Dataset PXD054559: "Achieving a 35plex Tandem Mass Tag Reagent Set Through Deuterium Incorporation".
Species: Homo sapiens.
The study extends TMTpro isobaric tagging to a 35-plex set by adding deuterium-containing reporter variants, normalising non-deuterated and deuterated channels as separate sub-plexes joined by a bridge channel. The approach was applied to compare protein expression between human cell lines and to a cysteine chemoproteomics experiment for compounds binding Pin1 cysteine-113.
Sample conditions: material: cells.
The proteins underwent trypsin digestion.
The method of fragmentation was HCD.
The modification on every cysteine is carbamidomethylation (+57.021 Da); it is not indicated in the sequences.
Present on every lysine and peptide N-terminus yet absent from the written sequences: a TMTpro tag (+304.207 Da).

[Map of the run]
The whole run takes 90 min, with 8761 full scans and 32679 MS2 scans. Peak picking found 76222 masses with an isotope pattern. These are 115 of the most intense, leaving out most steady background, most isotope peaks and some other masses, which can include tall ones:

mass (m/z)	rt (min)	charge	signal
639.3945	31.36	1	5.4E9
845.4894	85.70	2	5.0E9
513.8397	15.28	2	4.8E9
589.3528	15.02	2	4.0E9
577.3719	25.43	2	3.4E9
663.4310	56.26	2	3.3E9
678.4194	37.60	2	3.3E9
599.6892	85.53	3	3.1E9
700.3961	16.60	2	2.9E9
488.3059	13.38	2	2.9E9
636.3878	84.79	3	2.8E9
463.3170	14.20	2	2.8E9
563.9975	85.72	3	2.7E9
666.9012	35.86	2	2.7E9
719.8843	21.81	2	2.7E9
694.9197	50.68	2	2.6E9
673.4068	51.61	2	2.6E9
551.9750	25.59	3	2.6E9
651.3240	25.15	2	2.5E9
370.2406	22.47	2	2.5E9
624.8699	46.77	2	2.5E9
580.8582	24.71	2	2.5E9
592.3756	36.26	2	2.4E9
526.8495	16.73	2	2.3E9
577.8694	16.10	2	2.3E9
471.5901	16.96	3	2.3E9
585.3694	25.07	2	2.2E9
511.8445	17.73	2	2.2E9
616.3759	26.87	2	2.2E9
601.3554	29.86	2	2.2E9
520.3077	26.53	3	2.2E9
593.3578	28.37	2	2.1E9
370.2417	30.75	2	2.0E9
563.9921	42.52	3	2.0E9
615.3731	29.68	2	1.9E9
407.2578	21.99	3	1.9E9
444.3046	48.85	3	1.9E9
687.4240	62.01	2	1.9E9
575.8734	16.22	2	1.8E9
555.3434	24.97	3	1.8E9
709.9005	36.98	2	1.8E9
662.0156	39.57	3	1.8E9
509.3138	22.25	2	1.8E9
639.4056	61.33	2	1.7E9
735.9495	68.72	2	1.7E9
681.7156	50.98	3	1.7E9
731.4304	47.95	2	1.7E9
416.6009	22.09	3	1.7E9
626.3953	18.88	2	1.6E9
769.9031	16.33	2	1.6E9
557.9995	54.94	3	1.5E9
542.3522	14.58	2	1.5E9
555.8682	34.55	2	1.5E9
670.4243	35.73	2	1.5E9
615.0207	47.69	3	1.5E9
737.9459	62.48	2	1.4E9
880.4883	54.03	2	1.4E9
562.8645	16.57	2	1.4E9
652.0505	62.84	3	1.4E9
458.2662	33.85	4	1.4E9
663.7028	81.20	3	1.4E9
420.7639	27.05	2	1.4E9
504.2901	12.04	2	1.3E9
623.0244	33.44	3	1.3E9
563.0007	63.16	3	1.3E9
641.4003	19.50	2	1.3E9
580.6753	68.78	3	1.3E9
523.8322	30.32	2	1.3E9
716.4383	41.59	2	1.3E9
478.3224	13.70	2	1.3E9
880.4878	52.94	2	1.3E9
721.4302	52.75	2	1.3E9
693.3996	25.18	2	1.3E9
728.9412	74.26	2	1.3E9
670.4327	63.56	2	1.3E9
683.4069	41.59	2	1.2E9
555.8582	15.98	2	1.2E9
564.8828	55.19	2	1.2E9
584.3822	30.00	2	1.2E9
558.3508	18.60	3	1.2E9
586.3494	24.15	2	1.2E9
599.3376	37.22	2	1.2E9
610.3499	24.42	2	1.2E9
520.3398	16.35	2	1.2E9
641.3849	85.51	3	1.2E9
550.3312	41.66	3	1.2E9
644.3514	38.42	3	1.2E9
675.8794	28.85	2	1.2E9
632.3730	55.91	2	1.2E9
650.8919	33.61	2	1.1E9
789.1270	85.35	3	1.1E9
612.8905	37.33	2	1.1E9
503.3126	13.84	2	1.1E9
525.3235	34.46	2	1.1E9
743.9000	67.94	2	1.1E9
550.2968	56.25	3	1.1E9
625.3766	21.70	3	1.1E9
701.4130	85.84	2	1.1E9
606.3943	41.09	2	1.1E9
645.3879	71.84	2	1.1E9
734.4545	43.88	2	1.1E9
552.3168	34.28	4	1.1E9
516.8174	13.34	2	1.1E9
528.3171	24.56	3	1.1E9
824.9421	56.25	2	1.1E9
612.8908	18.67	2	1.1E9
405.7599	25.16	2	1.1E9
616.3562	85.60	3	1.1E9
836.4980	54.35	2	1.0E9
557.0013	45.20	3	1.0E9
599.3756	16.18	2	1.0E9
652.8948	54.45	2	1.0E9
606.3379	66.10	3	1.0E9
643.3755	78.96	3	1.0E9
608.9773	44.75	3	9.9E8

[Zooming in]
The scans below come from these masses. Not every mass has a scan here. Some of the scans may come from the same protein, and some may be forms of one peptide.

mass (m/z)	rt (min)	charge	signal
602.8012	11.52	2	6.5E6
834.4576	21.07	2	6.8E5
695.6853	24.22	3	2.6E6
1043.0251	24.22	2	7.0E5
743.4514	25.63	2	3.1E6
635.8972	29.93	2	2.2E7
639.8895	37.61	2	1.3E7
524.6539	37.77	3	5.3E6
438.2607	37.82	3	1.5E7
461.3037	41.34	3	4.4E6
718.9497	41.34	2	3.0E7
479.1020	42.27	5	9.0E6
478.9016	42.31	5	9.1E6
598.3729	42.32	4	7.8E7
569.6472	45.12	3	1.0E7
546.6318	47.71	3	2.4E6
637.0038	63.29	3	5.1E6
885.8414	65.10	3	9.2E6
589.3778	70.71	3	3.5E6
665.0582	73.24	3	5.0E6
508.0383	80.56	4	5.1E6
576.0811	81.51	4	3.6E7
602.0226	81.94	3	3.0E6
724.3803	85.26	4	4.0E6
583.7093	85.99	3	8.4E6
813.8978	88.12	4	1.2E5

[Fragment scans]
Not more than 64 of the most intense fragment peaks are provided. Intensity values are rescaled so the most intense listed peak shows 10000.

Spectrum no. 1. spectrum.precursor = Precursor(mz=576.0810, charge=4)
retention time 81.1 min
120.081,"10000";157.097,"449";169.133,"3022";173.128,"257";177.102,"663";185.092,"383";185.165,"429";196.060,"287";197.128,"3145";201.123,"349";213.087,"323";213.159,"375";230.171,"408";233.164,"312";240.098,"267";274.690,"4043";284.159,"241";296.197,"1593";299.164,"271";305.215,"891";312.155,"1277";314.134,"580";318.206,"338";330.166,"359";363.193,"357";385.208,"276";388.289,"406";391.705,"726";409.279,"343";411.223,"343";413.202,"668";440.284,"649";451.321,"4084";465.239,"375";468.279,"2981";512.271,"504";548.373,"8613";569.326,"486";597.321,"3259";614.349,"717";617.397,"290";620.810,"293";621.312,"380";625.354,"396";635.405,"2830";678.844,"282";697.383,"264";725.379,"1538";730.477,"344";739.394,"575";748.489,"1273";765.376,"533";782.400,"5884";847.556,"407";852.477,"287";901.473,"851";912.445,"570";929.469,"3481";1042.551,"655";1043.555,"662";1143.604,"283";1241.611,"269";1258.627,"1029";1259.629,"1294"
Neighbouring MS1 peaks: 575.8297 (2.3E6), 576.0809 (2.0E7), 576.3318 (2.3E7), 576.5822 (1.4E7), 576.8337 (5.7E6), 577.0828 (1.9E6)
Best candidate: YEQGFITDPVVLSPK [secure]
Ions assigned: 451.321 = y1+; 548.373 = y2+; 274.690 = y2++; 635.405 = y3+; 318.206 = y3++; 748.489 = y4+; 847.556 = y5+; 468.279 = b1+; 597.321 = b2+; 725.379 = b3+; 782.400 = b4+; 929.469 = b5+; 1042.551 = b6+; 1143.604 = b7+; 1258.627 = b8+; 617.397 = y3-H2O+; 730.477 = y4-H2O+; 765.376 = b4-NH3+; 912.445 = b5-NH3+; 1241.611 = b8-NH3+; 440.284 = a1+; 569.326 = a2+; 697.383 = a3+; 901.473 = a5+; 157.097 = int SP-CO; 169.133 = int PV-CO; 173.128 = int LS-CO; 185.092 = int SP; 185.165 = int VL-CO; 197.128 = int PV; 201.123 = int LS; 213.087 = int DP; 213.159 = int VL; 296.197 = int PVV; 312.155 = int DPV; 314.134 = int TDP; 330.166 = int ITD; 409.279 = int PVVL; 411.223 = int DPVV; 413.202 = int TDPV; 120.081 = immonium F; 305.215 = cleaved tag; 1043.555 = b6+ isotope; 1259.629 = b8+ isotope

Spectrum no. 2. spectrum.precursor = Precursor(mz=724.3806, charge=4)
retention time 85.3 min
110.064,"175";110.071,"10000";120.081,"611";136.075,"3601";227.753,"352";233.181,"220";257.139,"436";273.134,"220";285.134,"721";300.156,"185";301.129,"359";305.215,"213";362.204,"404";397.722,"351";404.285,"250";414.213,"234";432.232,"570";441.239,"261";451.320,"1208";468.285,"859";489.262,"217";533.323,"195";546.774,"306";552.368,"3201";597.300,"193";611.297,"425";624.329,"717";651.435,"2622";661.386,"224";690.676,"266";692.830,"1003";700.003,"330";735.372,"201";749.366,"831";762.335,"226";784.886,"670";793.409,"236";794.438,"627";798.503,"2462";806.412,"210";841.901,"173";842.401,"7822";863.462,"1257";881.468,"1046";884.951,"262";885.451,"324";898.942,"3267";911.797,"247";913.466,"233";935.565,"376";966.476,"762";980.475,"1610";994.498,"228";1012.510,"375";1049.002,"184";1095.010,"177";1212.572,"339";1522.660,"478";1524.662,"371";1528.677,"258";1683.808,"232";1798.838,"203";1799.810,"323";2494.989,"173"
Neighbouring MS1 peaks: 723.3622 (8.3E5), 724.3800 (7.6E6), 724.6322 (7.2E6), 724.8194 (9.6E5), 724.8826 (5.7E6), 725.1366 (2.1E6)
Best candidate: VEQCRDEYLADLYHFVTK [secure]
Ions assigned: 451.320 = y1+; 552.368 = y2+; 651.435 = y3+; 798.503 = y4+; 935.565 = y5+; 468.285 = y5++; 404.285 = b1+; 533.323 = b2+; 661.386 = b3+; 489.262 = b5++; 546.774 = b6++; 611.297 = b7++; 692.830 = b8++; 749.366 = b9++; 784.886 = b10++; 1683.808 = b11+; 842.401 = b11++; 898.942 = b12++; 980.475 = b13++; 1049.002 = b14++; 257.139 = int HF-CO; 273.134 = int YH-CO; 285.134 = int HF; 300.156 = int LAD; 301.129 = int YH; 414.213 = int LYH; 110.071 = immonium H; 120.081 = immonium F; 136.075 = immonium Y; 305.215 = cleaved tag

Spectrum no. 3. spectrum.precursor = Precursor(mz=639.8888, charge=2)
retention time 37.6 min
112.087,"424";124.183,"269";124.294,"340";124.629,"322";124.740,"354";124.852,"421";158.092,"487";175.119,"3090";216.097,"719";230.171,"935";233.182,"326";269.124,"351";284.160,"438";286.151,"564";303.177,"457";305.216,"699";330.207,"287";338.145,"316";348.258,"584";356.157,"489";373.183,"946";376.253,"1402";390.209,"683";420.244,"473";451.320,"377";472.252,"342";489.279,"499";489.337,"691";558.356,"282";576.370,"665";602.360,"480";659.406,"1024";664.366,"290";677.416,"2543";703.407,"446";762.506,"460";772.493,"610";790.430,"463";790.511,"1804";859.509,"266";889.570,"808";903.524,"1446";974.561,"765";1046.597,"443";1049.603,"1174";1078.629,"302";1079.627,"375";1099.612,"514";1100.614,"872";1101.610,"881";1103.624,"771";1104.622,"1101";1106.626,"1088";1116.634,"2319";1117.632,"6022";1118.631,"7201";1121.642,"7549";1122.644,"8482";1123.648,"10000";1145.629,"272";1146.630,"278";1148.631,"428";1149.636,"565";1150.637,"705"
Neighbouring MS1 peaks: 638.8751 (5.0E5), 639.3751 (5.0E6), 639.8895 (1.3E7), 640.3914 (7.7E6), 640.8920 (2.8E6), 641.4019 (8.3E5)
Best candidate: ALSTIVSQR [secure]
Ions assigned: 175.119 = y1+; 303.177 = y2+; 390.209 = y3+; 489.279 = y4+; 602.360 = y5+; 703.407 = y6+; 790.430 = y7+; 903.524 = y8+; 376.253 = b1+; 489.337 = b2+; 576.370 = b3+; 677.416 = b4+; 790.511 = b5+; 889.570 = b6+; 158.092 = y1-NH3+; 286.151 = y2-NH3+; 373.183 = y3-NH3+; 472.252 = y4-NH3+; 558.356 = b3-H2O+; 659.406 = b4-H2O+; 772.493 = b5-H2O+; 348.258 = a1+; 762.506 = a5+; 112.087 = immonium R-NH3; 305.216 = cleaved tag

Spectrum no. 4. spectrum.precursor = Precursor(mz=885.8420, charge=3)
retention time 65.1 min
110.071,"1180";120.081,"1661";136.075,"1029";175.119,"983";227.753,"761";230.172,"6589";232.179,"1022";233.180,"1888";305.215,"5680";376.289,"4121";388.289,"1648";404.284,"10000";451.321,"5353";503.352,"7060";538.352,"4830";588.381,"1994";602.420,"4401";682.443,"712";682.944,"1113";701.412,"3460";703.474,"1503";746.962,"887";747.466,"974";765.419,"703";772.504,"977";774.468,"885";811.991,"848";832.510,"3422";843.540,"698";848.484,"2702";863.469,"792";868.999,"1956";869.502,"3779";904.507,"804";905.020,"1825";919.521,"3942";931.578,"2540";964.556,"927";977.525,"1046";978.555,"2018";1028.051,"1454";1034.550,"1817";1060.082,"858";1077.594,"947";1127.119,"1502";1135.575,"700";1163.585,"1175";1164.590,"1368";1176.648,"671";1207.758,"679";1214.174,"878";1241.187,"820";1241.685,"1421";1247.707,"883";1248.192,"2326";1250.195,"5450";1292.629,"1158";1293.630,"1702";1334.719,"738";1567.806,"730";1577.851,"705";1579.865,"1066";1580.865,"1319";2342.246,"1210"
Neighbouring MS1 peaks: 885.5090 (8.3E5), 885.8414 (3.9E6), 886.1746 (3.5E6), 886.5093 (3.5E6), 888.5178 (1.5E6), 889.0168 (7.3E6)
Best candidate: VVVTEVKEEDAFYSK [secure]
Ions assigned: 451.321 = y1+; 538.352 = y2+; 701.412 = y3+; 848.484 = y4+; 919.521 = y5+; 1034.550 = y6+; 1163.585 = y7+; 1292.629 = y8+; 404.284 = b1+; 503.352 = b2+; 602.420 = b3+; 703.474 = b4+; 832.510 = b5+; 931.578 = b6+; 682.443 = b7++; 746.962 = b8++; 868.999 = b10++; 904.507 = b11++; 376.289 = a1+; 120.081 = immonium F; 136.075 = immonium Y; 305.215 = cleaved tag; 682.944 = b7++ isotope; 747.466 = b8++ isotope; 869.502 = b10++ isotope; 1164.590 = y7+ isotope; 1293.630 = y8+ isotope

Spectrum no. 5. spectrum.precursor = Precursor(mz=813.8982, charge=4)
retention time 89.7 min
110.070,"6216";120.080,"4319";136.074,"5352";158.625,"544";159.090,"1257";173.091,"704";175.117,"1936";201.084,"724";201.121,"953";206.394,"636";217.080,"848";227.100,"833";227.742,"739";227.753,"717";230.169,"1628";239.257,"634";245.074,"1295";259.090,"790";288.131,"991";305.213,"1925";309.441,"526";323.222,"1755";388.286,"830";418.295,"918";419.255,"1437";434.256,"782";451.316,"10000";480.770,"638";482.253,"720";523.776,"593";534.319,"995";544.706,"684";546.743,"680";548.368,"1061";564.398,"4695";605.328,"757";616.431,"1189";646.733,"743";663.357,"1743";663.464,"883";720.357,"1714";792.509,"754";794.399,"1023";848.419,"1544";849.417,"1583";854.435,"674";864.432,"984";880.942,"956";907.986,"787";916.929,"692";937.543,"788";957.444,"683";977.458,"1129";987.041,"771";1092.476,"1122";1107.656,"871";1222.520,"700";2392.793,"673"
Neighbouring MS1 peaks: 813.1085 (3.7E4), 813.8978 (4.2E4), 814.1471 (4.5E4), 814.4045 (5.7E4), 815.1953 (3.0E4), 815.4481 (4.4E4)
Best candidate: NWDQEDEAEEVGTFSMASEEVLK selected as M+1 [probable]
Ions assigned: 451.316 = y1+; 564.398 = y2+; 663.464 = y3+; 792.509 = y4+; 419.255 = b1+; 605.328 = b2+; 720.357 = b3+; 848.419 = b4+; 977.458 = b5+; 1092.476 = b6+; 120.080 = immonium F; 159.090 = immonium W; 305.213 = cleaved tag; 849.417 = b4+ isotope

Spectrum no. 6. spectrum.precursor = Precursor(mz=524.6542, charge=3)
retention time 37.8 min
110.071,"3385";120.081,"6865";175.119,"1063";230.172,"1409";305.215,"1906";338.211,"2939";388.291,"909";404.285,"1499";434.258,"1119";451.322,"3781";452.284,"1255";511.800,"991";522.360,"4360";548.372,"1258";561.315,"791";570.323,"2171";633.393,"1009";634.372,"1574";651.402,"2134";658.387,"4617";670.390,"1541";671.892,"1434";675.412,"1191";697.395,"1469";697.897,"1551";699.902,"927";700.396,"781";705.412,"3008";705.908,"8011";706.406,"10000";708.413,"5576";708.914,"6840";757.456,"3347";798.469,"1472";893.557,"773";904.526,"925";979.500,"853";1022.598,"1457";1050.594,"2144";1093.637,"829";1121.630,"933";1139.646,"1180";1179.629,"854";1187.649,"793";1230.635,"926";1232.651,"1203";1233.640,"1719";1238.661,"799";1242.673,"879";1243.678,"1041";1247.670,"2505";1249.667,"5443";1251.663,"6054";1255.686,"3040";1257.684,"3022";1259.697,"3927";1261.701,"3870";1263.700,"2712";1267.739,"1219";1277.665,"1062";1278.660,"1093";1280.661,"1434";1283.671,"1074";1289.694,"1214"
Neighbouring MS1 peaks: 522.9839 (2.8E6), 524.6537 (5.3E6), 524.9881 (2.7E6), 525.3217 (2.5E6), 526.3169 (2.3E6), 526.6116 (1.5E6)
Best candidate: VRDVFEAK [secure]
Ions assigned: 451.322 = y1+; 522.360 = y2+; 651.402 = y3+; 798.469 = y4+; 404.285 = b1+; 675.412 = b3+; 338.211 = b3++; 1050.594 = b6+; 1121.630 = b7+; 561.315 = b7++; 633.393 = y3-H2O+; 634.372 = y3-NH3+; 658.387 = b3-NH3+; 757.456 = b4-NH3+; 904.526 = b5-NH3+; 1022.598 = a6+; 1093.637 = a7+; 120.081 = immonium F; 305.215 = cleaved tag

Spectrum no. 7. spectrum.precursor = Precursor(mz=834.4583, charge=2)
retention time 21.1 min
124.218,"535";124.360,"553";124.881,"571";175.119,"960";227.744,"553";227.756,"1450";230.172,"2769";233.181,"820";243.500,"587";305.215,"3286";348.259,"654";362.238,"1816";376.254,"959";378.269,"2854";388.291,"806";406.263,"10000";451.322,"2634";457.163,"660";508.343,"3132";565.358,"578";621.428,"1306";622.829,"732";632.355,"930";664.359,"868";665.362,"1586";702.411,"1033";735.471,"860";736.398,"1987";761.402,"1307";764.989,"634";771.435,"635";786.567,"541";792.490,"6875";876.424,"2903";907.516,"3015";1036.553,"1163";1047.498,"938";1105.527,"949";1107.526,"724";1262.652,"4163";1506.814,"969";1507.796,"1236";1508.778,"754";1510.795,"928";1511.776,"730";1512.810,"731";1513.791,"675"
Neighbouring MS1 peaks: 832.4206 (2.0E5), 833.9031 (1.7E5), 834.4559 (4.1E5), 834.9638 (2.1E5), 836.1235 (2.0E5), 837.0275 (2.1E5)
Best candidate: TPEEN(+0.98)GNLGK [secure]
Ions assigned: 451.322 = y1+; 508.343 = y2+; 621.428 = y3+; 735.471 = y4+; 792.490 = y5+; 907.516 = y6+; 1036.553 = y7+; 1262.652 = y9+; 406.263 = b1+; 632.355 = b3+; 761.402 = b4+; 876.424 = b5+; 1047.498 = b7+; 622.829 = y9-H2O++; 378.269 = a1+; 305.215 = cleaved tag

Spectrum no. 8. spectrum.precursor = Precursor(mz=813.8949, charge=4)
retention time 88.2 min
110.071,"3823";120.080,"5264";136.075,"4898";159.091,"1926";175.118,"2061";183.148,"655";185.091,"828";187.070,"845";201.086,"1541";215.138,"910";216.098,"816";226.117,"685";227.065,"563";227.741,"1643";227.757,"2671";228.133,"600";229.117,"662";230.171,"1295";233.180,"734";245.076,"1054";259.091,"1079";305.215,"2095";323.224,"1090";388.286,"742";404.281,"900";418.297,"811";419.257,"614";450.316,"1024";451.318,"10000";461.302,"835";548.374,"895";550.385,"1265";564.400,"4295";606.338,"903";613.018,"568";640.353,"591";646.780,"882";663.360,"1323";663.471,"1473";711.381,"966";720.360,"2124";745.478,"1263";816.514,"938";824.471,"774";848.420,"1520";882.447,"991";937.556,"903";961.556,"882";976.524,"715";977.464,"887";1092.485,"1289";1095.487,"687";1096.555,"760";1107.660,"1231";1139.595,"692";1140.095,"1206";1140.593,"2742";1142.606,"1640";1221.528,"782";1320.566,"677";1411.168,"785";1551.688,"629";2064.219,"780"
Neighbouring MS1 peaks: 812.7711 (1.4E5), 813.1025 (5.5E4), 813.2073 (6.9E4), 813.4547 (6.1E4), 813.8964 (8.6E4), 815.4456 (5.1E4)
Best candidate: NWDQEDEAEEVGTFSMASEEVLK selected as M+1 [probable]
Ions assigned: 451.318 = y1+; 564.400 = y2+; 663.471 = y3+; 419.257 = b1+; 720.360 = b3+; 848.420 = b4+; 977.464 = b5+; 1092.485 = b6+; 1221.528 = b7+; 640.353 = y9-H2O++; 120.080 = immonium F; 159.091 = immonium W; 305.215 = cleaved tag

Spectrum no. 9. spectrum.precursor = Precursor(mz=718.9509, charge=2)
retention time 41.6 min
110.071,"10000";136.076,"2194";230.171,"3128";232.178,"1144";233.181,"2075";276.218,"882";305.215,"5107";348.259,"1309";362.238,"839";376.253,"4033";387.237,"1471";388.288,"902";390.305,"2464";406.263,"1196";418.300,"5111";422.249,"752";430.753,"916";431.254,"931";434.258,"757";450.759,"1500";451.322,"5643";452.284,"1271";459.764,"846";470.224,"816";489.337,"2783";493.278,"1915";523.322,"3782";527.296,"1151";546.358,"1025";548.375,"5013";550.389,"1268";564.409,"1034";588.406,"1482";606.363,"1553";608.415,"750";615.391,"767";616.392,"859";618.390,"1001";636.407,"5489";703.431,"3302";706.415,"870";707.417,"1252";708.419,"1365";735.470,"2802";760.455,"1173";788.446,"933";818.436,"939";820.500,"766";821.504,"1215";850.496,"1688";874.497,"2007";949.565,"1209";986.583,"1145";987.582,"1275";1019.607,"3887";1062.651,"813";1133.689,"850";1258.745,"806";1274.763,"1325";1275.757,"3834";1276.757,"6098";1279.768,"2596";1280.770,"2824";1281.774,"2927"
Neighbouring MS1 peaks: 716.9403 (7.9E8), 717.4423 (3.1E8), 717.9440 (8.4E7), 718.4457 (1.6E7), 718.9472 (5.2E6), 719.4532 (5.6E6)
Best candidate: LPSGEVVK [probable]
Ions assigned: 451.322 = y1+; 550.389 = y2+; 1019.607 = y7+; 418.300 = b1+; 788.446 = b5+; 986.583 = b7+; 390.305 = a1+; 760.455 = a5+; 305.215 = cleaved tag; 987.582 = b7+ isotope

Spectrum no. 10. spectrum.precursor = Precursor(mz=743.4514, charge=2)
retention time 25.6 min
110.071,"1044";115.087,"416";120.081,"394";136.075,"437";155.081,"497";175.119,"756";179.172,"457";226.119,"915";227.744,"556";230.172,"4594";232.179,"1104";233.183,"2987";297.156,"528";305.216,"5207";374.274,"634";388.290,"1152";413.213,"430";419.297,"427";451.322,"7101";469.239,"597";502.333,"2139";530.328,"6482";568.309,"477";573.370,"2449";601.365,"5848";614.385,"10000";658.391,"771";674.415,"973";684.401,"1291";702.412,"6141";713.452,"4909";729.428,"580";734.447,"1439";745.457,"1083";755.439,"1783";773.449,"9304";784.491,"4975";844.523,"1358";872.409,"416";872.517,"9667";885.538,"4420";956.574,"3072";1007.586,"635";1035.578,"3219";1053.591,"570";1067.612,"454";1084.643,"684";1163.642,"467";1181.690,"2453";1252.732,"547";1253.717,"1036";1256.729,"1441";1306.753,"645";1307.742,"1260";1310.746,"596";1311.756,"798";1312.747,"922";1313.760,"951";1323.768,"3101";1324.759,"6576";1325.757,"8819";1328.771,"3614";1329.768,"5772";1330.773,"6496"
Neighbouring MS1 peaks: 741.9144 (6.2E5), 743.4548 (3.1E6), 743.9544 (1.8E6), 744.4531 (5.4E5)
Best candidate: PQATAVYK [secure]
Ions assigned: 451.322 = y1+; 614.385 = y2+; 713.452 = y3+; 784.491 = y4+; 885.538 = y5+; 956.574 = y6+; 1084.643 = y7+; 530.328 = b2+; 601.365 = b3+; 702.412 = b4+; 773.449 = b5+; 872.517 = b6+; 1035.578 = b7+; 1067.612 = y7-NH3+; 684.401 = b4-H2O+; 755.439 = b5-H2O+; 374.274 = a1+; 502.333 = a2+; 573.370 = a3+; 674.415 = a4+; 745.457 = a5+; 844.523 = a6+; 1007.586 = a7+; 734.447 = precursor-H2O++; 136.075 = immonium Y; 305.216 = cleaved tag

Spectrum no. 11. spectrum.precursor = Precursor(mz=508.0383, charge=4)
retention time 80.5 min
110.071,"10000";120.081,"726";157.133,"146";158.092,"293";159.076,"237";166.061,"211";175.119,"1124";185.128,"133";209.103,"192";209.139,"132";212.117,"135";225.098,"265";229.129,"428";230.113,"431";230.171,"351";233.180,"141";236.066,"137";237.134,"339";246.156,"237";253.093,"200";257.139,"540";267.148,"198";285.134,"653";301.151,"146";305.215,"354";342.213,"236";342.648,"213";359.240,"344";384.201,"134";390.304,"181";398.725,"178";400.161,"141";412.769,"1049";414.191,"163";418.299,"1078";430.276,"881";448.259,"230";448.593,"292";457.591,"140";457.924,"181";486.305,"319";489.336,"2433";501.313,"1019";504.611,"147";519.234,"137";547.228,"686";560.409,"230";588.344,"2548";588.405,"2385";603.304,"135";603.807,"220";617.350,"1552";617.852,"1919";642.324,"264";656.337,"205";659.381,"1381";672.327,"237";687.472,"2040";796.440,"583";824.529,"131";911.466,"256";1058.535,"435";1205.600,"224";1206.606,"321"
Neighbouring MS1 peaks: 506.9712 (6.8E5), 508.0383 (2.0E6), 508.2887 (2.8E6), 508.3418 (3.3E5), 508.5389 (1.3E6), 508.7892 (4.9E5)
Best candidate: LAVVHFFDHASAALAR [secure]
Ions assigned: 175.119 = y1+; 246.156 = y2+; 359.240 = y3+; 430.276 = y4+; 501.313 = y5+; 588.344 = y6+; 659.381 = y7+; 796.440 = y8+; 398.725 = y8++; 911.466 = y9+; 1058.535 = y10+; 1205.600 = y11+; 603.304 = y11++; 418.299 = b1+; 489.336 = b2+; 588.405 = b3+; 687.472 = b4+; 824.529 = b5+; 412.769 = b5++; 486.305 = b6++; 617.350 = b8++; 457.591 = b9+++; 158.092 = y1-NH3+; 229.129 = y2-NH3+; 342.213 = y3-NH3+; 390.304 = a1+; 560.409 = a3+; 157.133 = int AL-CO; 159.076 = int AS; 185.128 = int AL; 209.103 = int HA; 209.139 = int VH-CO; 225.098 = int DH-CO; 230.113 = int ASA; 237.134 = int VH; 253.093 = int DH; 257.139 = int HF-CO; 285.134 = int HF; 301.151 = int ASAA; 384.201 = int VHF; 400.161 = int FDH; 547.228 = int HFFD; 110.071 = immonium H; 120.081 = immonium F; 305.215 = cleaved tag; 457.924 = b9+++ isotope; 617.852 = b8++ isotope; 1206.606 = y11+ isotope

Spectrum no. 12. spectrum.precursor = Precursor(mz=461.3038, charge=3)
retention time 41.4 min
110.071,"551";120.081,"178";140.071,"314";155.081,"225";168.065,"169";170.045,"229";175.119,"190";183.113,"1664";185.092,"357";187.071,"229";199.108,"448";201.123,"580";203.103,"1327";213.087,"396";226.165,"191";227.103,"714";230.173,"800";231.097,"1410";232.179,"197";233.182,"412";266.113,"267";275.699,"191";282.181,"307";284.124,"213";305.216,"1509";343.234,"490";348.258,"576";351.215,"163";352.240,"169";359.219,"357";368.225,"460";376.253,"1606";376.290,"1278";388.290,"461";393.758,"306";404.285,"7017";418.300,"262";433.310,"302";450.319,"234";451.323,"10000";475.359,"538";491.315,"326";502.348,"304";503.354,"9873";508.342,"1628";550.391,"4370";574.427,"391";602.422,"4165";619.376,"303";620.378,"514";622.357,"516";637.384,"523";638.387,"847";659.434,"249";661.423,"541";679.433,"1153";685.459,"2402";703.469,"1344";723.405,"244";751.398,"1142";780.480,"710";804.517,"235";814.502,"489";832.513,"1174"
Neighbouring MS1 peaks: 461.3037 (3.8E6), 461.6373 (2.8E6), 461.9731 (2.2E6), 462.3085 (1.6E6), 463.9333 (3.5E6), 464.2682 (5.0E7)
Relative to scan 4, this peptide measures about 1273.61 Da lighter. Shared peaks include that scan's b1+, b2+, b3+, b4+, b5+ and y1+.
Best candidate: VVVTEVK [secure]
Ions assigned: 451.323 = y1+; 226.165 = y1++; 550.391 = y2+; 275.699 = y2++; 679.433 = y3+; 780.480 = y4+; 404.285 = b1+; 503.354 = b2+; 602.422 = b3+; 703.469 = b4+; 832.513 = b5+; 433.310 = y1-H2O+; 661.423 = y3-H2O+; 685.459 = b4-H2O+; 814.502 = b5-H2O+; 376.290 = a1+; 475.359 = a2+; 574.427 = a3+; 804.517 = a5+; 183.113 = int VT-H2O; 201.123 = int VT; 203.103 = int TE-CO; 213.087 = int TE-H2O; 231.097 = int TE; 305.216 = cleaved tag

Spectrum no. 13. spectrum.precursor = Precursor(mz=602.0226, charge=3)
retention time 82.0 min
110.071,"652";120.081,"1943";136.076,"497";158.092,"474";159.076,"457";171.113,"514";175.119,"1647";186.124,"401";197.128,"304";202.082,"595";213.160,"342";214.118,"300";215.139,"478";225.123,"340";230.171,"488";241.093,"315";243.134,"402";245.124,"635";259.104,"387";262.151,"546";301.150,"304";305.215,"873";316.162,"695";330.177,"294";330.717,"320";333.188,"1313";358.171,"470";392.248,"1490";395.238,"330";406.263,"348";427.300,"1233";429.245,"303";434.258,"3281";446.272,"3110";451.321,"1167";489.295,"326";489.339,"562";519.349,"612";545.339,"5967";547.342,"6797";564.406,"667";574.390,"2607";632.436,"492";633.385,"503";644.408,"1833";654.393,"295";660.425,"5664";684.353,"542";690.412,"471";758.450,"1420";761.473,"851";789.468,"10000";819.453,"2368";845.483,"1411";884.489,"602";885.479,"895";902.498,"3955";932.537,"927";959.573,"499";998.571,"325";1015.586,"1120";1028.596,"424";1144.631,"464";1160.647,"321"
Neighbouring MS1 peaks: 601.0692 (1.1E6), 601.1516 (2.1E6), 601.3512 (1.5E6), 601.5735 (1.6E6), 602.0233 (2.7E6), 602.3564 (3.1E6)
Best candidate: ELLELGSNVVIASR [secure]
Ions assigned: 175.119 = y1+; 262.151 = y2+; 333.188 = y3+; 446.272 = y4+; 545.339 = y5+; 644.408 = y6+; 758.450 = y7+; 845.483 = y8+; 902.498 = y9+; 1015.586 = y10+; 1144.631 = y11+; 434.258 = b1+; 547.342 = b2+; 660.425 = b3+; 789.468 = b4+; 959.573 = b6+; 1160.647 = b8+; 158.092 = y1-NH3+; 245.124 = y2-NH3+; 316.162 = y3-NH3+; 429.245 = y4-NH3+; 884.489 = y9-H2O+; 885.479 = y9-NH3+; 998.571 = y10-NH3+; 1028.596 = b7-H2O+; 406.263 = a1+; 519.349 = a2+; 632.436 = a3+; 761.473 = a4+; 159.076 = int AS; 171.113 = int LG; 186.124 = int NV-CO; 202.082 = int SN; 213.160 = int VI; 214.118 = int NV; 215.139 = int LE-CO; 225.123 = int LE-H2O; 241.093 = int GSN-H2O; 243.134 = int LE; 259.104 = int GSN; 301.150 = int SNV; 358.171 = int GSNV; 305.215 = cleaved tag

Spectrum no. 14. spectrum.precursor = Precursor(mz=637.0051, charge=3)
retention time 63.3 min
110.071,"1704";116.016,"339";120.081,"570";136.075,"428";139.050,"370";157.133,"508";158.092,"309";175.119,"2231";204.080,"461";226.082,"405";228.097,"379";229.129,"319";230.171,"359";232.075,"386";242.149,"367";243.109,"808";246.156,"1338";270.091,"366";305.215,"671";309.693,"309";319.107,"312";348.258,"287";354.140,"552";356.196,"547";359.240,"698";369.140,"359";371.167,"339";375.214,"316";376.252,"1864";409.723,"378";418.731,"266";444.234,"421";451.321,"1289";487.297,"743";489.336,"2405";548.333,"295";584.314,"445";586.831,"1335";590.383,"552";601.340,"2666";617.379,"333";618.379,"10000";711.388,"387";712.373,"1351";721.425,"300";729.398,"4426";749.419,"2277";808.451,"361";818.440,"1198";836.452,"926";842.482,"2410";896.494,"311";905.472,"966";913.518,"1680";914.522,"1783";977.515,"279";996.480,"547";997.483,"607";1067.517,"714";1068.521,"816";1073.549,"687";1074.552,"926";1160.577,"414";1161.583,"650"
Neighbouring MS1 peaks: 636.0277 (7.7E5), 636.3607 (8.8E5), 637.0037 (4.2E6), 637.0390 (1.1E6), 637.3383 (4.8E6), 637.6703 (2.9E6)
Best candidate: ALEMSCAIQNQLAR [secure]
Ions assigned: 175.119 = y1+; 246.156 = y2+; 359.240 = y3+; 487.297 = y4+; 601.340 = y5+; 729.398 = y6+; 842.482 = y7+; 913.518 = y8+; 1073.549 = y9+; 1160.577 = y10+; 376.252 = b1+; 489.336 = b2+; 618.379 = b3+; 749.419 = b4+; 836.452 = b5+; 996.480 = b6+; 1067.517 = b7+; 158.092 = y1-NH3+; 229.129 = y2-NH3+; 584.314 = y5-NH3+; 712.373 = y6-NH3+; 896.494 = y8-NH3+; 818.440 = b5-H2O+; 348.258 = a1+; 590.383 = a3+; 721.425 = a4+; 808.451 = a5+; 204.080 = int CA-CO; 232.075 = int CA; 242.149 = int IQ; 243.109 = int QN; 319.107 = int SCA; 371.167 = int QNQ; 305.215 = cleaved tag; 914.522 = y8+ isotope; 997.483 = b6+ isotope; 1068.521 = b7+ isotope

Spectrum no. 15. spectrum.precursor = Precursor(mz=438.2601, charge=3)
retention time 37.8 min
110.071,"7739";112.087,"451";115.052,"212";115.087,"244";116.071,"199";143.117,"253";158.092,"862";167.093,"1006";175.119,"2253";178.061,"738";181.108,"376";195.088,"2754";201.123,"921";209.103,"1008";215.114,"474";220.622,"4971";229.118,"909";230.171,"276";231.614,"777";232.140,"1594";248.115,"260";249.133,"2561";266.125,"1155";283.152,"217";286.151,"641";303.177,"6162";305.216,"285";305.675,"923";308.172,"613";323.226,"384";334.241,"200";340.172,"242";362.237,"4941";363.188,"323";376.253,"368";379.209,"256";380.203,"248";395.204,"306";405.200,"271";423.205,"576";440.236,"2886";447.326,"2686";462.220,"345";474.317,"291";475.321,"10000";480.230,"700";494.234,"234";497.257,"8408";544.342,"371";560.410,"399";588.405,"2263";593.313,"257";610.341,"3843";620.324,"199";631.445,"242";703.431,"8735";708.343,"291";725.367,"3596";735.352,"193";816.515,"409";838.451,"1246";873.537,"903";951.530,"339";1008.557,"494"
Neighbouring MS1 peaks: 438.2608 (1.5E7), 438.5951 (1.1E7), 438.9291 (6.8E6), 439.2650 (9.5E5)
Best candidate: GLLDLGHAGR [secure]
Ions assigned: 175.119 = y1+; 232.140 = y2+; 303.177 = y3+; 440.236 = y4+; 220.622 = y4++; 497.257 = y5+; 249.133 = y5++; 610.341 = y6+; 305.675 = y6++; 725.367 = y7+; 363.188 = y7++; 838.451 = y8+; 951.530 = y9+; 362.237 = b1+; 475.321 = b2+; 588.405 = b3+; 703.431 = b4+; 816.515 = b5+; 873.537 = b6+; 158.092 = y1-NH3+; 215.114 = y2-NH3+; 286.151 = y3-NH3+; 423.205 = y4-NH3+; 480.230 = y5-NH3+; 593.313 = y6-NH3+; 708.343 = y7-NH3+; 334.241 = a1+; 447.326 = a2+; 560.410 = a3+; 167.093 = int GH-CO; 181.108 = int HA-CO; 195.088 = int GH; 201.123 = int LD-CO; 209.103 = int HA; 229.118 = int LD; 266.125 = int GHA; 308.172 = int LGH; 379.209 = int LGHA; 110.071 = immonium H; 112.087 = immonium R-NH3; 305.216 = cleaved tag

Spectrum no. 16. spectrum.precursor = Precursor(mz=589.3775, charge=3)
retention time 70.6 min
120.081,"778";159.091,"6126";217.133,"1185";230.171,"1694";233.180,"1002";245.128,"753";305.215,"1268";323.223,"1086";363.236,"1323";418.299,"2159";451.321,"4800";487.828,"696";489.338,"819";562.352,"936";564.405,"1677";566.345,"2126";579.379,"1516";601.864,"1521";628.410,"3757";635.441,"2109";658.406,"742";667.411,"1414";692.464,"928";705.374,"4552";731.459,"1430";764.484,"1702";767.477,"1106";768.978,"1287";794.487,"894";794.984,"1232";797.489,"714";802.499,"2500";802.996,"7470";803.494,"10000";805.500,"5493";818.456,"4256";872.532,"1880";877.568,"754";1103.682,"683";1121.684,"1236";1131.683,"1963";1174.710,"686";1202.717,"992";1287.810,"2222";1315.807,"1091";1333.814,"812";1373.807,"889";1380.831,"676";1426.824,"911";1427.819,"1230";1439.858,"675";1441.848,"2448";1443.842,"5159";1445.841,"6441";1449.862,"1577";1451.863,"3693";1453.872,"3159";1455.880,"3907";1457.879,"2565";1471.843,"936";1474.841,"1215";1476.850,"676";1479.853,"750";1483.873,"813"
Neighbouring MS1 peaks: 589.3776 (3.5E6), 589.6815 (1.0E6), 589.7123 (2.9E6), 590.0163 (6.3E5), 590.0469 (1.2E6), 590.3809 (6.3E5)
Best candidate: IARPFIEALK [secure]
Ions assigned: 451.321 = y1+; 564.405 = y2+; 635.441 = y3+; 764.484 = y4+; 877.568 = y5+; 1121.684 = y7+; 418.299 = b1+; 489.338 = b2+; 323.223 = b3++; 1131.683 = b7+; 566.345 = b7++; 1202.717 = b8+; 601.864 = b8++; 1315.807 = b9+; 658.406 = b9++; 1103.682 = y7-H2O+; 628.410 = b3-NH3+; 363.236 = b4-NH3++; 872.532 = b5-NH3+; 1287.810 = a9+; 120.081 = immonium F; 305.215 = cleaved tag

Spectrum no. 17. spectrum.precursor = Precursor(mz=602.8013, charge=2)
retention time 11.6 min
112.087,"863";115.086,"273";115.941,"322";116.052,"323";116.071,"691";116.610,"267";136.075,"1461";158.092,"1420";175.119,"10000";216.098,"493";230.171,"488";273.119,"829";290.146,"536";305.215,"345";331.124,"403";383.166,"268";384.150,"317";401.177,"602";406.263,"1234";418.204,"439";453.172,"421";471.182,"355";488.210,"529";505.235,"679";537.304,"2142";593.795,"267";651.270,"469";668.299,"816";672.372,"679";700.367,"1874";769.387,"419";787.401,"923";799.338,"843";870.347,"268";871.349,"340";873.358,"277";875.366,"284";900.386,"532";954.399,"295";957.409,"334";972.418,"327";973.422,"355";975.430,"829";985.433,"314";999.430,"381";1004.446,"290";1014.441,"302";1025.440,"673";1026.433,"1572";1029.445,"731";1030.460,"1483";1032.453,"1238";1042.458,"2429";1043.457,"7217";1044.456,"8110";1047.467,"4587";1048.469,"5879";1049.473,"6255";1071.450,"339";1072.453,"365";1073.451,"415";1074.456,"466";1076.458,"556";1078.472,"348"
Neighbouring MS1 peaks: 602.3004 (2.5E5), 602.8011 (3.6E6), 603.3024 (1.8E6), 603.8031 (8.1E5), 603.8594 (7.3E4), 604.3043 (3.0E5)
Best candidate: TMYSQDR [secure]
Ions assigned: 175.119 = y1+; 290.146 = y2+; 418.204 = y3+; 505.235 = y4+; 668.299 = y5+; 799.338 = y6+; 406.263 = b1+; 537.304 = b2+; 700.367 = b3+; 787.401 = b4+; 158.092 = y1-NH3+; 273.119 = y2-NH3+; 401.177 = y3-NH3+; 488.210 = y4-NH3+; 651.270 = y5-NH3+; 769.387 = b4-H2O+; 672.372 = a3+; 593.795 = precursor-H2O++; 331.124 = int SQD; 112.087 = immonium R-NH3; 136.075 = immonium Y; 305.215 = cleaved tag

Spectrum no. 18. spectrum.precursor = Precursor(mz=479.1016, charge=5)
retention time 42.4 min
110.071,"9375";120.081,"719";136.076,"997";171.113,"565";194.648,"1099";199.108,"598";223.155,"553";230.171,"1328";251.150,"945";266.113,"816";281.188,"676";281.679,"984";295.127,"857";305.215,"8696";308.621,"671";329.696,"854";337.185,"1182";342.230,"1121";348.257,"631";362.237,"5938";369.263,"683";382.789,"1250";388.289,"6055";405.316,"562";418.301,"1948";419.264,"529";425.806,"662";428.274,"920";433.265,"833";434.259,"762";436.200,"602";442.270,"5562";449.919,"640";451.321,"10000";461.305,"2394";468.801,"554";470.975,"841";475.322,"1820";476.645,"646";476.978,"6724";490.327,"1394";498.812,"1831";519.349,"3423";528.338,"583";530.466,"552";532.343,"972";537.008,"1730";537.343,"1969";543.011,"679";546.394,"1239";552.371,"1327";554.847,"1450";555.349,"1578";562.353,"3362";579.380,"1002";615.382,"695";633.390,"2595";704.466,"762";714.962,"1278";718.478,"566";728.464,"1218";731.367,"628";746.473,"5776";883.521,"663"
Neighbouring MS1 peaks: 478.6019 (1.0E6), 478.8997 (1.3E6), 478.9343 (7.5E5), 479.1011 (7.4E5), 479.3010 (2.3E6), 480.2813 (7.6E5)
Best candidate: GIGTLHLKPTANQK selected as M+1 [secure]
Ions assigned: 451.321 = y1+; 579.380 = y2+; 362.237 = b1+; 475.322 = b2+; 532.343 = b3+; 633.390 = b4+; 746.473 = b5+; 442.270 = b6++; 498.812 = b7++; 714.962 = b8++; 476.978 = b8+++; 543.011 = b10+++; 562.353 = y2-NH3+; 281.679 = y2-NH3++; 615.382 = b4-H2O+; 728.464 = b5-H2O+; 718.478 = a5+; 171.113 = int IG; 199.108 = int PT; 223.155 = int LH-CO; 251.150 = int LH; 546.394 = int LK; 110.071 = immonium H; 305.215 = cleaved tag

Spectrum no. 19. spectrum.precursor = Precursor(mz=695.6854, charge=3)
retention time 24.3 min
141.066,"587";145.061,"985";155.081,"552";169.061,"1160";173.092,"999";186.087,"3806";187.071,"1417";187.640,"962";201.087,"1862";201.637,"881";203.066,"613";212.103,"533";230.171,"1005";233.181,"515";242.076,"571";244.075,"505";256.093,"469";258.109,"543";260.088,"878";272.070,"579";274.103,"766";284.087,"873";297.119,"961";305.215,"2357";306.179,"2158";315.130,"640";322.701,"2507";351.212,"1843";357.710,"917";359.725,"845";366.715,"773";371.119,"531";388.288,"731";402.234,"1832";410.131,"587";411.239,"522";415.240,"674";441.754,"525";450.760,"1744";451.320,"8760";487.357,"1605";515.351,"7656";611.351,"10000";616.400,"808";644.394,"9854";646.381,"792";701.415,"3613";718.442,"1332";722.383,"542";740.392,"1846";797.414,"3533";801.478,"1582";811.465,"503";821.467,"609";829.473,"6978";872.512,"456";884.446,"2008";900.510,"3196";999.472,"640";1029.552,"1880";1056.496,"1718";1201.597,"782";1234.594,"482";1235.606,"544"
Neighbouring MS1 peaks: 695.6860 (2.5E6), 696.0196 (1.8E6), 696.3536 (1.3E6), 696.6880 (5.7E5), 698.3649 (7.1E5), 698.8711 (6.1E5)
Best candidate: PLEGQAEGDSGECK [secure]
Ions assigned: 451.320 = y1+; 611.351 = y2+; 306.179 = y2++; 740.392 = y3+; 797.414 = y4+; 884.446 = y5+; 999.472 = y6+; 1056.496 = y7+; 515.351 = b2+; 644.394 = b3+; 701.415 = b4+; 829.473 = b5+; 900.510 = b6+; 1029.552 = b7+; 1201.597 = b9+; 722.383 = y3-H2O+; 811.465 = b5-H2O+; 487.357 = a2+; 616.400 = a3+; 801.478 = a5+; 872.512 = a6+; 145.061 = int SG; 169.061 = int EG-H2O; 173.092 = int AE-CO; 186.087 = int GQ; 187.071 = int EG; 201.087 = int AE; 203.066 = int DS; 242.076 = int GDS-H2O; 256.093 = int SGE-H2O; 258.109 = int AEG; 260.088 = int GDS; 274.103 = int SGE; 297.119 = int EGQ-H2O; 315.130 = int EGQ; 305.215 = cleaved tag

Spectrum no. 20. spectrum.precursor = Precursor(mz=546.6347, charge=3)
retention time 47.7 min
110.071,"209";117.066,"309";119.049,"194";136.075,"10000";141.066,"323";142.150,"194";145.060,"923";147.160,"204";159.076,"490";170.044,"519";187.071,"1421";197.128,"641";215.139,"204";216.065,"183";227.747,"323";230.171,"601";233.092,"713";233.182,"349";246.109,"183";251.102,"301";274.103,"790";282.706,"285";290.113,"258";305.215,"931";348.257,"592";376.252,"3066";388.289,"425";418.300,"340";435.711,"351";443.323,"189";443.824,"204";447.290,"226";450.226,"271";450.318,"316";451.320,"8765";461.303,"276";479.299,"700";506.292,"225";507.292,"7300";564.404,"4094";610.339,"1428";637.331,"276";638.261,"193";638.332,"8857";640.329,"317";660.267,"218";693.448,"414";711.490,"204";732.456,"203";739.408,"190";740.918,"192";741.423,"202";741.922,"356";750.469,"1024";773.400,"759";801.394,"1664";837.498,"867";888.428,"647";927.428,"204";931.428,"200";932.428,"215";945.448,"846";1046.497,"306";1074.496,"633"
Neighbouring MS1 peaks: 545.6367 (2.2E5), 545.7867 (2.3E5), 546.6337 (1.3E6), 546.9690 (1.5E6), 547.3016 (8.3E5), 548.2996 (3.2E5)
Best candidate: AMMYSGELK [secure]
Ions assigned: 451.320 = y1+; 564.404 = y2+; 282.706 = y2++; 693.448 = y3+; 750.469 = y4+; 837.498 = y5+; 376.252 = b1+; 507.292 = b2+; 638.332 = b3+; 801.394 = b4+; 888.428 = b5+; 945.448 = b6+; 1074.496 = b7+; 732.456 = y4-H2O+; 348.257 = a1+; 479.299 = a2+; 610.339 = a3+; 773.400 = a4+; 1046.497 = a7+; 117.066 = int SG-CO; 145.060 = int SG; 159.076 = int GE-CO; 187.071 = int GE; 233.092 = int YS-H2O; 251.102 = int YS; 274.103 = int SGE; 136.075 = immonium Y; 305.215 = cleaved tag

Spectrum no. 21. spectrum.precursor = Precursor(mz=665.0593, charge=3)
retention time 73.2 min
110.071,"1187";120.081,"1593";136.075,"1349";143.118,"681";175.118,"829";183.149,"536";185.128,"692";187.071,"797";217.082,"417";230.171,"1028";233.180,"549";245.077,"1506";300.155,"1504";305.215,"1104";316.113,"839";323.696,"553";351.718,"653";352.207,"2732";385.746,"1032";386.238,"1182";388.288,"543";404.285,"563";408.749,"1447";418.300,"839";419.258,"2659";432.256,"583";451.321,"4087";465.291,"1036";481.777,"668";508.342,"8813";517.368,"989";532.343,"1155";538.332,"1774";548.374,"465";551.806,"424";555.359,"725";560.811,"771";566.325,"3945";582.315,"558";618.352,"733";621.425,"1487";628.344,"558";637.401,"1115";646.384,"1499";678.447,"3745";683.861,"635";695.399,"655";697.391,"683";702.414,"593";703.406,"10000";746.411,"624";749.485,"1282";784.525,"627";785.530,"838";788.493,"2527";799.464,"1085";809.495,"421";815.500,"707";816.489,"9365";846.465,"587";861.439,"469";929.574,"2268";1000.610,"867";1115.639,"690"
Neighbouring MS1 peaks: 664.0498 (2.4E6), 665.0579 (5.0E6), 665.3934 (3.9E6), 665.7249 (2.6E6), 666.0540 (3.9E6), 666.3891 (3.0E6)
Best candidate: NLNGILADEAGLGK [secure]
Ions assigned: 451.321 = y1+; 508.342 = y2+; 621.425 = y3+; 678.447 = y4+; 749.485 = y5+; 419.258 = b1+; 532.343 = b2+; 646.384 = b3+; 703.406 = b4+; 816.489 = b5+; 929.574 = b6+; 1000.610 = b7+; 1115.639 = b8+; 799.464 = b5-NH3+; 788.493 = a5+; 185.128 = int LA; 187.071 = int AD; 217.082 = int DE-CO; 245.077 = int DE; 300.155 = int LAD; 316.113 = int ADE; 305.215 = cleaved tag

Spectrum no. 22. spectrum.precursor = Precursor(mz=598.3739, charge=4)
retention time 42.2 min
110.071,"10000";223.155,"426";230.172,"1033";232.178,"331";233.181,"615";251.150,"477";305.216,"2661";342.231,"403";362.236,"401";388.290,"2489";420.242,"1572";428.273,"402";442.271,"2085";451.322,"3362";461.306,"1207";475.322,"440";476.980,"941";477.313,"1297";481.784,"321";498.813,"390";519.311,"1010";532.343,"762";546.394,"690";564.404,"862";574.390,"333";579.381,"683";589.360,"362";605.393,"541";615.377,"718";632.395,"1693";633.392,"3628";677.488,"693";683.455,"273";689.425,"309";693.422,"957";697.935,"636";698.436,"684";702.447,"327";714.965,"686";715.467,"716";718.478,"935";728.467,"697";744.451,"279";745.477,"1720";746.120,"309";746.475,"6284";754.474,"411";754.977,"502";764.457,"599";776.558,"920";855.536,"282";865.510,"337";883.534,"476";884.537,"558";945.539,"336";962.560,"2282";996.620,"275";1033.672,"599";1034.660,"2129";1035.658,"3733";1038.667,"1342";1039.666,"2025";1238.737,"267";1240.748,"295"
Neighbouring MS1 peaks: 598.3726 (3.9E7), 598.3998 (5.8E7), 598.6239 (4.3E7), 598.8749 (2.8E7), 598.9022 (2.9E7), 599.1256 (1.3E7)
Best candidate: GIGTLHLKPTANQK [secure]
Ions assigned: 451.322 = y1+; 579.381 = y2+; 693.422 = y3+; 764.457 = y4+; 865.510 = y5+; 962.560 = y6+; 481.784 = y6++; 697.935 = y7++; 754.474 = y8++; 362.236 = b1+; 475.322 = b2+; 532.343 = b3+; 633.392 = b4+; 746.475 = b5+; 883.534 = b6+; 442.271 = b6++; 996.620 = b7+; 498.813 = b7++; 714.965 = b8++; 476.980 = b8+++; 945.539 = y6-NH3+; 689.425 = y7-NH3++; 745.477 = y8-H2O++; 615.377 = b4-H2O+; 728.467 = b5-H2O+; 754.977 = b9-NH3++; 605.393 = a4+; 718.478 = a5+; 855.536 = a6+; 223.155 = int LH-CO; 251.150 = int LH; 546.394 = int LK; 683.455 = int HLK; 702.447 = int KPTA; 110.071 = immonium H; 305.216 = cleaved tag; 477.313 = b8+++ isotope; 698.436 = y7++ isotope; 715.467 = b8++ isotope

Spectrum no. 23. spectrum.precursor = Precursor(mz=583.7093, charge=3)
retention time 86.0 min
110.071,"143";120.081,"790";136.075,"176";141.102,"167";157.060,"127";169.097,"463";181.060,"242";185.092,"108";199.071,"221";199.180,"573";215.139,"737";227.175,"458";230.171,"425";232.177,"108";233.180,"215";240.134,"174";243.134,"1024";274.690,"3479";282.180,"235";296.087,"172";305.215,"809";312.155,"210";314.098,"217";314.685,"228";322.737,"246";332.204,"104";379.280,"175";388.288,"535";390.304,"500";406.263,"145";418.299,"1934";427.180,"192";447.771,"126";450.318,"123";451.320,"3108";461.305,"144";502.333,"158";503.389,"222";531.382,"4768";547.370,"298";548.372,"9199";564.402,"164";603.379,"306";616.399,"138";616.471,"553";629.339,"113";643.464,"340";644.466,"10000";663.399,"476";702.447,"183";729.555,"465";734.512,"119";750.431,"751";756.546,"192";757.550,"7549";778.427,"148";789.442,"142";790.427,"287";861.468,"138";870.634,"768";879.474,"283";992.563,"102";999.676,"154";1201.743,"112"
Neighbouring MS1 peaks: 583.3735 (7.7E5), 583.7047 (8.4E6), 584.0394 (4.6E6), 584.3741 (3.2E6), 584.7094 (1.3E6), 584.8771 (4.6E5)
Best candidate: LLLLLESDPK [probable]
Ions assigned: 451.320 = y1+; 548.372 = y2+; 274.690 = y2++; 663.399 = y3+; 332.204 = y3++; 750.431 = y4+; 879.474 = y5+; 992.563 = y6+; 418.299 = b1+; 531.382 = b2+; 644.466 = b3+; 757.550 = b4+; 870.634 = b5+; 999.676 = b6+; 1201.743 = b8+; 861.468 = y5-H2O+; 390.304 = a1+; 503.389 = a2+; 616.471 = a3+; 729.555 = a4+; 199.180 = int LL-CO; 215.139 = int LE-CO; 227.175 = int LL; 243.134 = int LE; 305.215 = cleaved tag

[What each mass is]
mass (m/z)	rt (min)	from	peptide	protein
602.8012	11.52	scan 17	TMYSQDR	MRPS22
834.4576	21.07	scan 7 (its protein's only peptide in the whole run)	TPEEN(+0.98)GNLGK	ZMYM3 (rests on one peptide)
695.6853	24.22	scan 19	PLEGQAEGDSGECK	NUP50
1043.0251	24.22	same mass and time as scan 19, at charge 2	PLEGQAEGDSGECK	NUP50
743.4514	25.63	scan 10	PQATAVYK	IMPDH2
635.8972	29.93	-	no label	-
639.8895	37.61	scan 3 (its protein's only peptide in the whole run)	ALSTIVSQR	CENPW (rests on one peptide)
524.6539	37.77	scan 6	VRDVFEAK	IMPDH2
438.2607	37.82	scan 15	GLLDLGHAGR	MCM3AP
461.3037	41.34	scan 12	VVVTEVK	NUP50
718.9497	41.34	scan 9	LPSGEVVK	EP400
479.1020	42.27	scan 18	GIGTLHLKPTANQK selected as M+1	NUP50
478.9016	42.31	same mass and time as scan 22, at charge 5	GIGTLHLKPTANQK	NUP50
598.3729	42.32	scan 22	GIGTLHLKPTANQK	NUP50
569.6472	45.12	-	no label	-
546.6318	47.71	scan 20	AMMYSGELK	IMPDH2
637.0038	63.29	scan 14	ALEMSCAIQNQLAR	SH3BP1 (or a close relative)
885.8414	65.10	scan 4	VVVTEVKEEDAFYSK	NUP50
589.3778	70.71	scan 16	IARPFIEALK	EP400
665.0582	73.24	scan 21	NLNGILADEAGLGK	EP400
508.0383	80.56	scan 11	LAVVHFFDHASAALAR	MCM3AP
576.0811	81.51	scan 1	YEQGFITDPVVLSPK	IMPDH2
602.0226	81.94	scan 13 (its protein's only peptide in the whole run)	ELLELGSNVVIASR	PECR (rests on one peptide)
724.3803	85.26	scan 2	VEQCRDEYLADLYHFVTK	SH3BP1 (or a close relative)
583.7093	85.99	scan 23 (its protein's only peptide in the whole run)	LLLLLESDPK	STIL (rests on one peptide)
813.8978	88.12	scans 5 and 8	NWDQEDEAEEVGTFSMASEEVLK selected as M+1	NUP50

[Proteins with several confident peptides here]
- Scans 1, 6, 10 and 20: 4 peptides of Inosine-5'-monophosphate dehydrogenase 2 (IMPDH2, P12268). These scans cover residues 110-124, 127-134, 342-349 and 481-489 of its 514 residues.
- Scans 2 and 14: 2 peptides of SH3 domain-binding protein 1 (SH3BP1, Q9Y3L3). These scans cover residues 97-110 and 202-219 of its 701 residues. Each could also come from a close relative.
- Scans 4, 5, 8, 12, 18, 19 and 22: 5 peptides of Nuclear pore complex protein Nup50 (NUP50, Q9UKX7). These scans cover residues 14-36, 321-334, 347-361 and 377-390 of its 468 residues.
- Scans 9, 16 and 21: 3 peptides of E1A-binding protein p400 (EP400, Q96L91). These scans cover residues 1109-1122, 1598-1605 and 2099-2108 of its 3159 residues.
- Scans 11 and 15: 2 peptides of Germinal-center associated nuclear protein (MCM3AP, O60318). These scans cover residues 473-488 and 1295-1304 of its 1980 residues.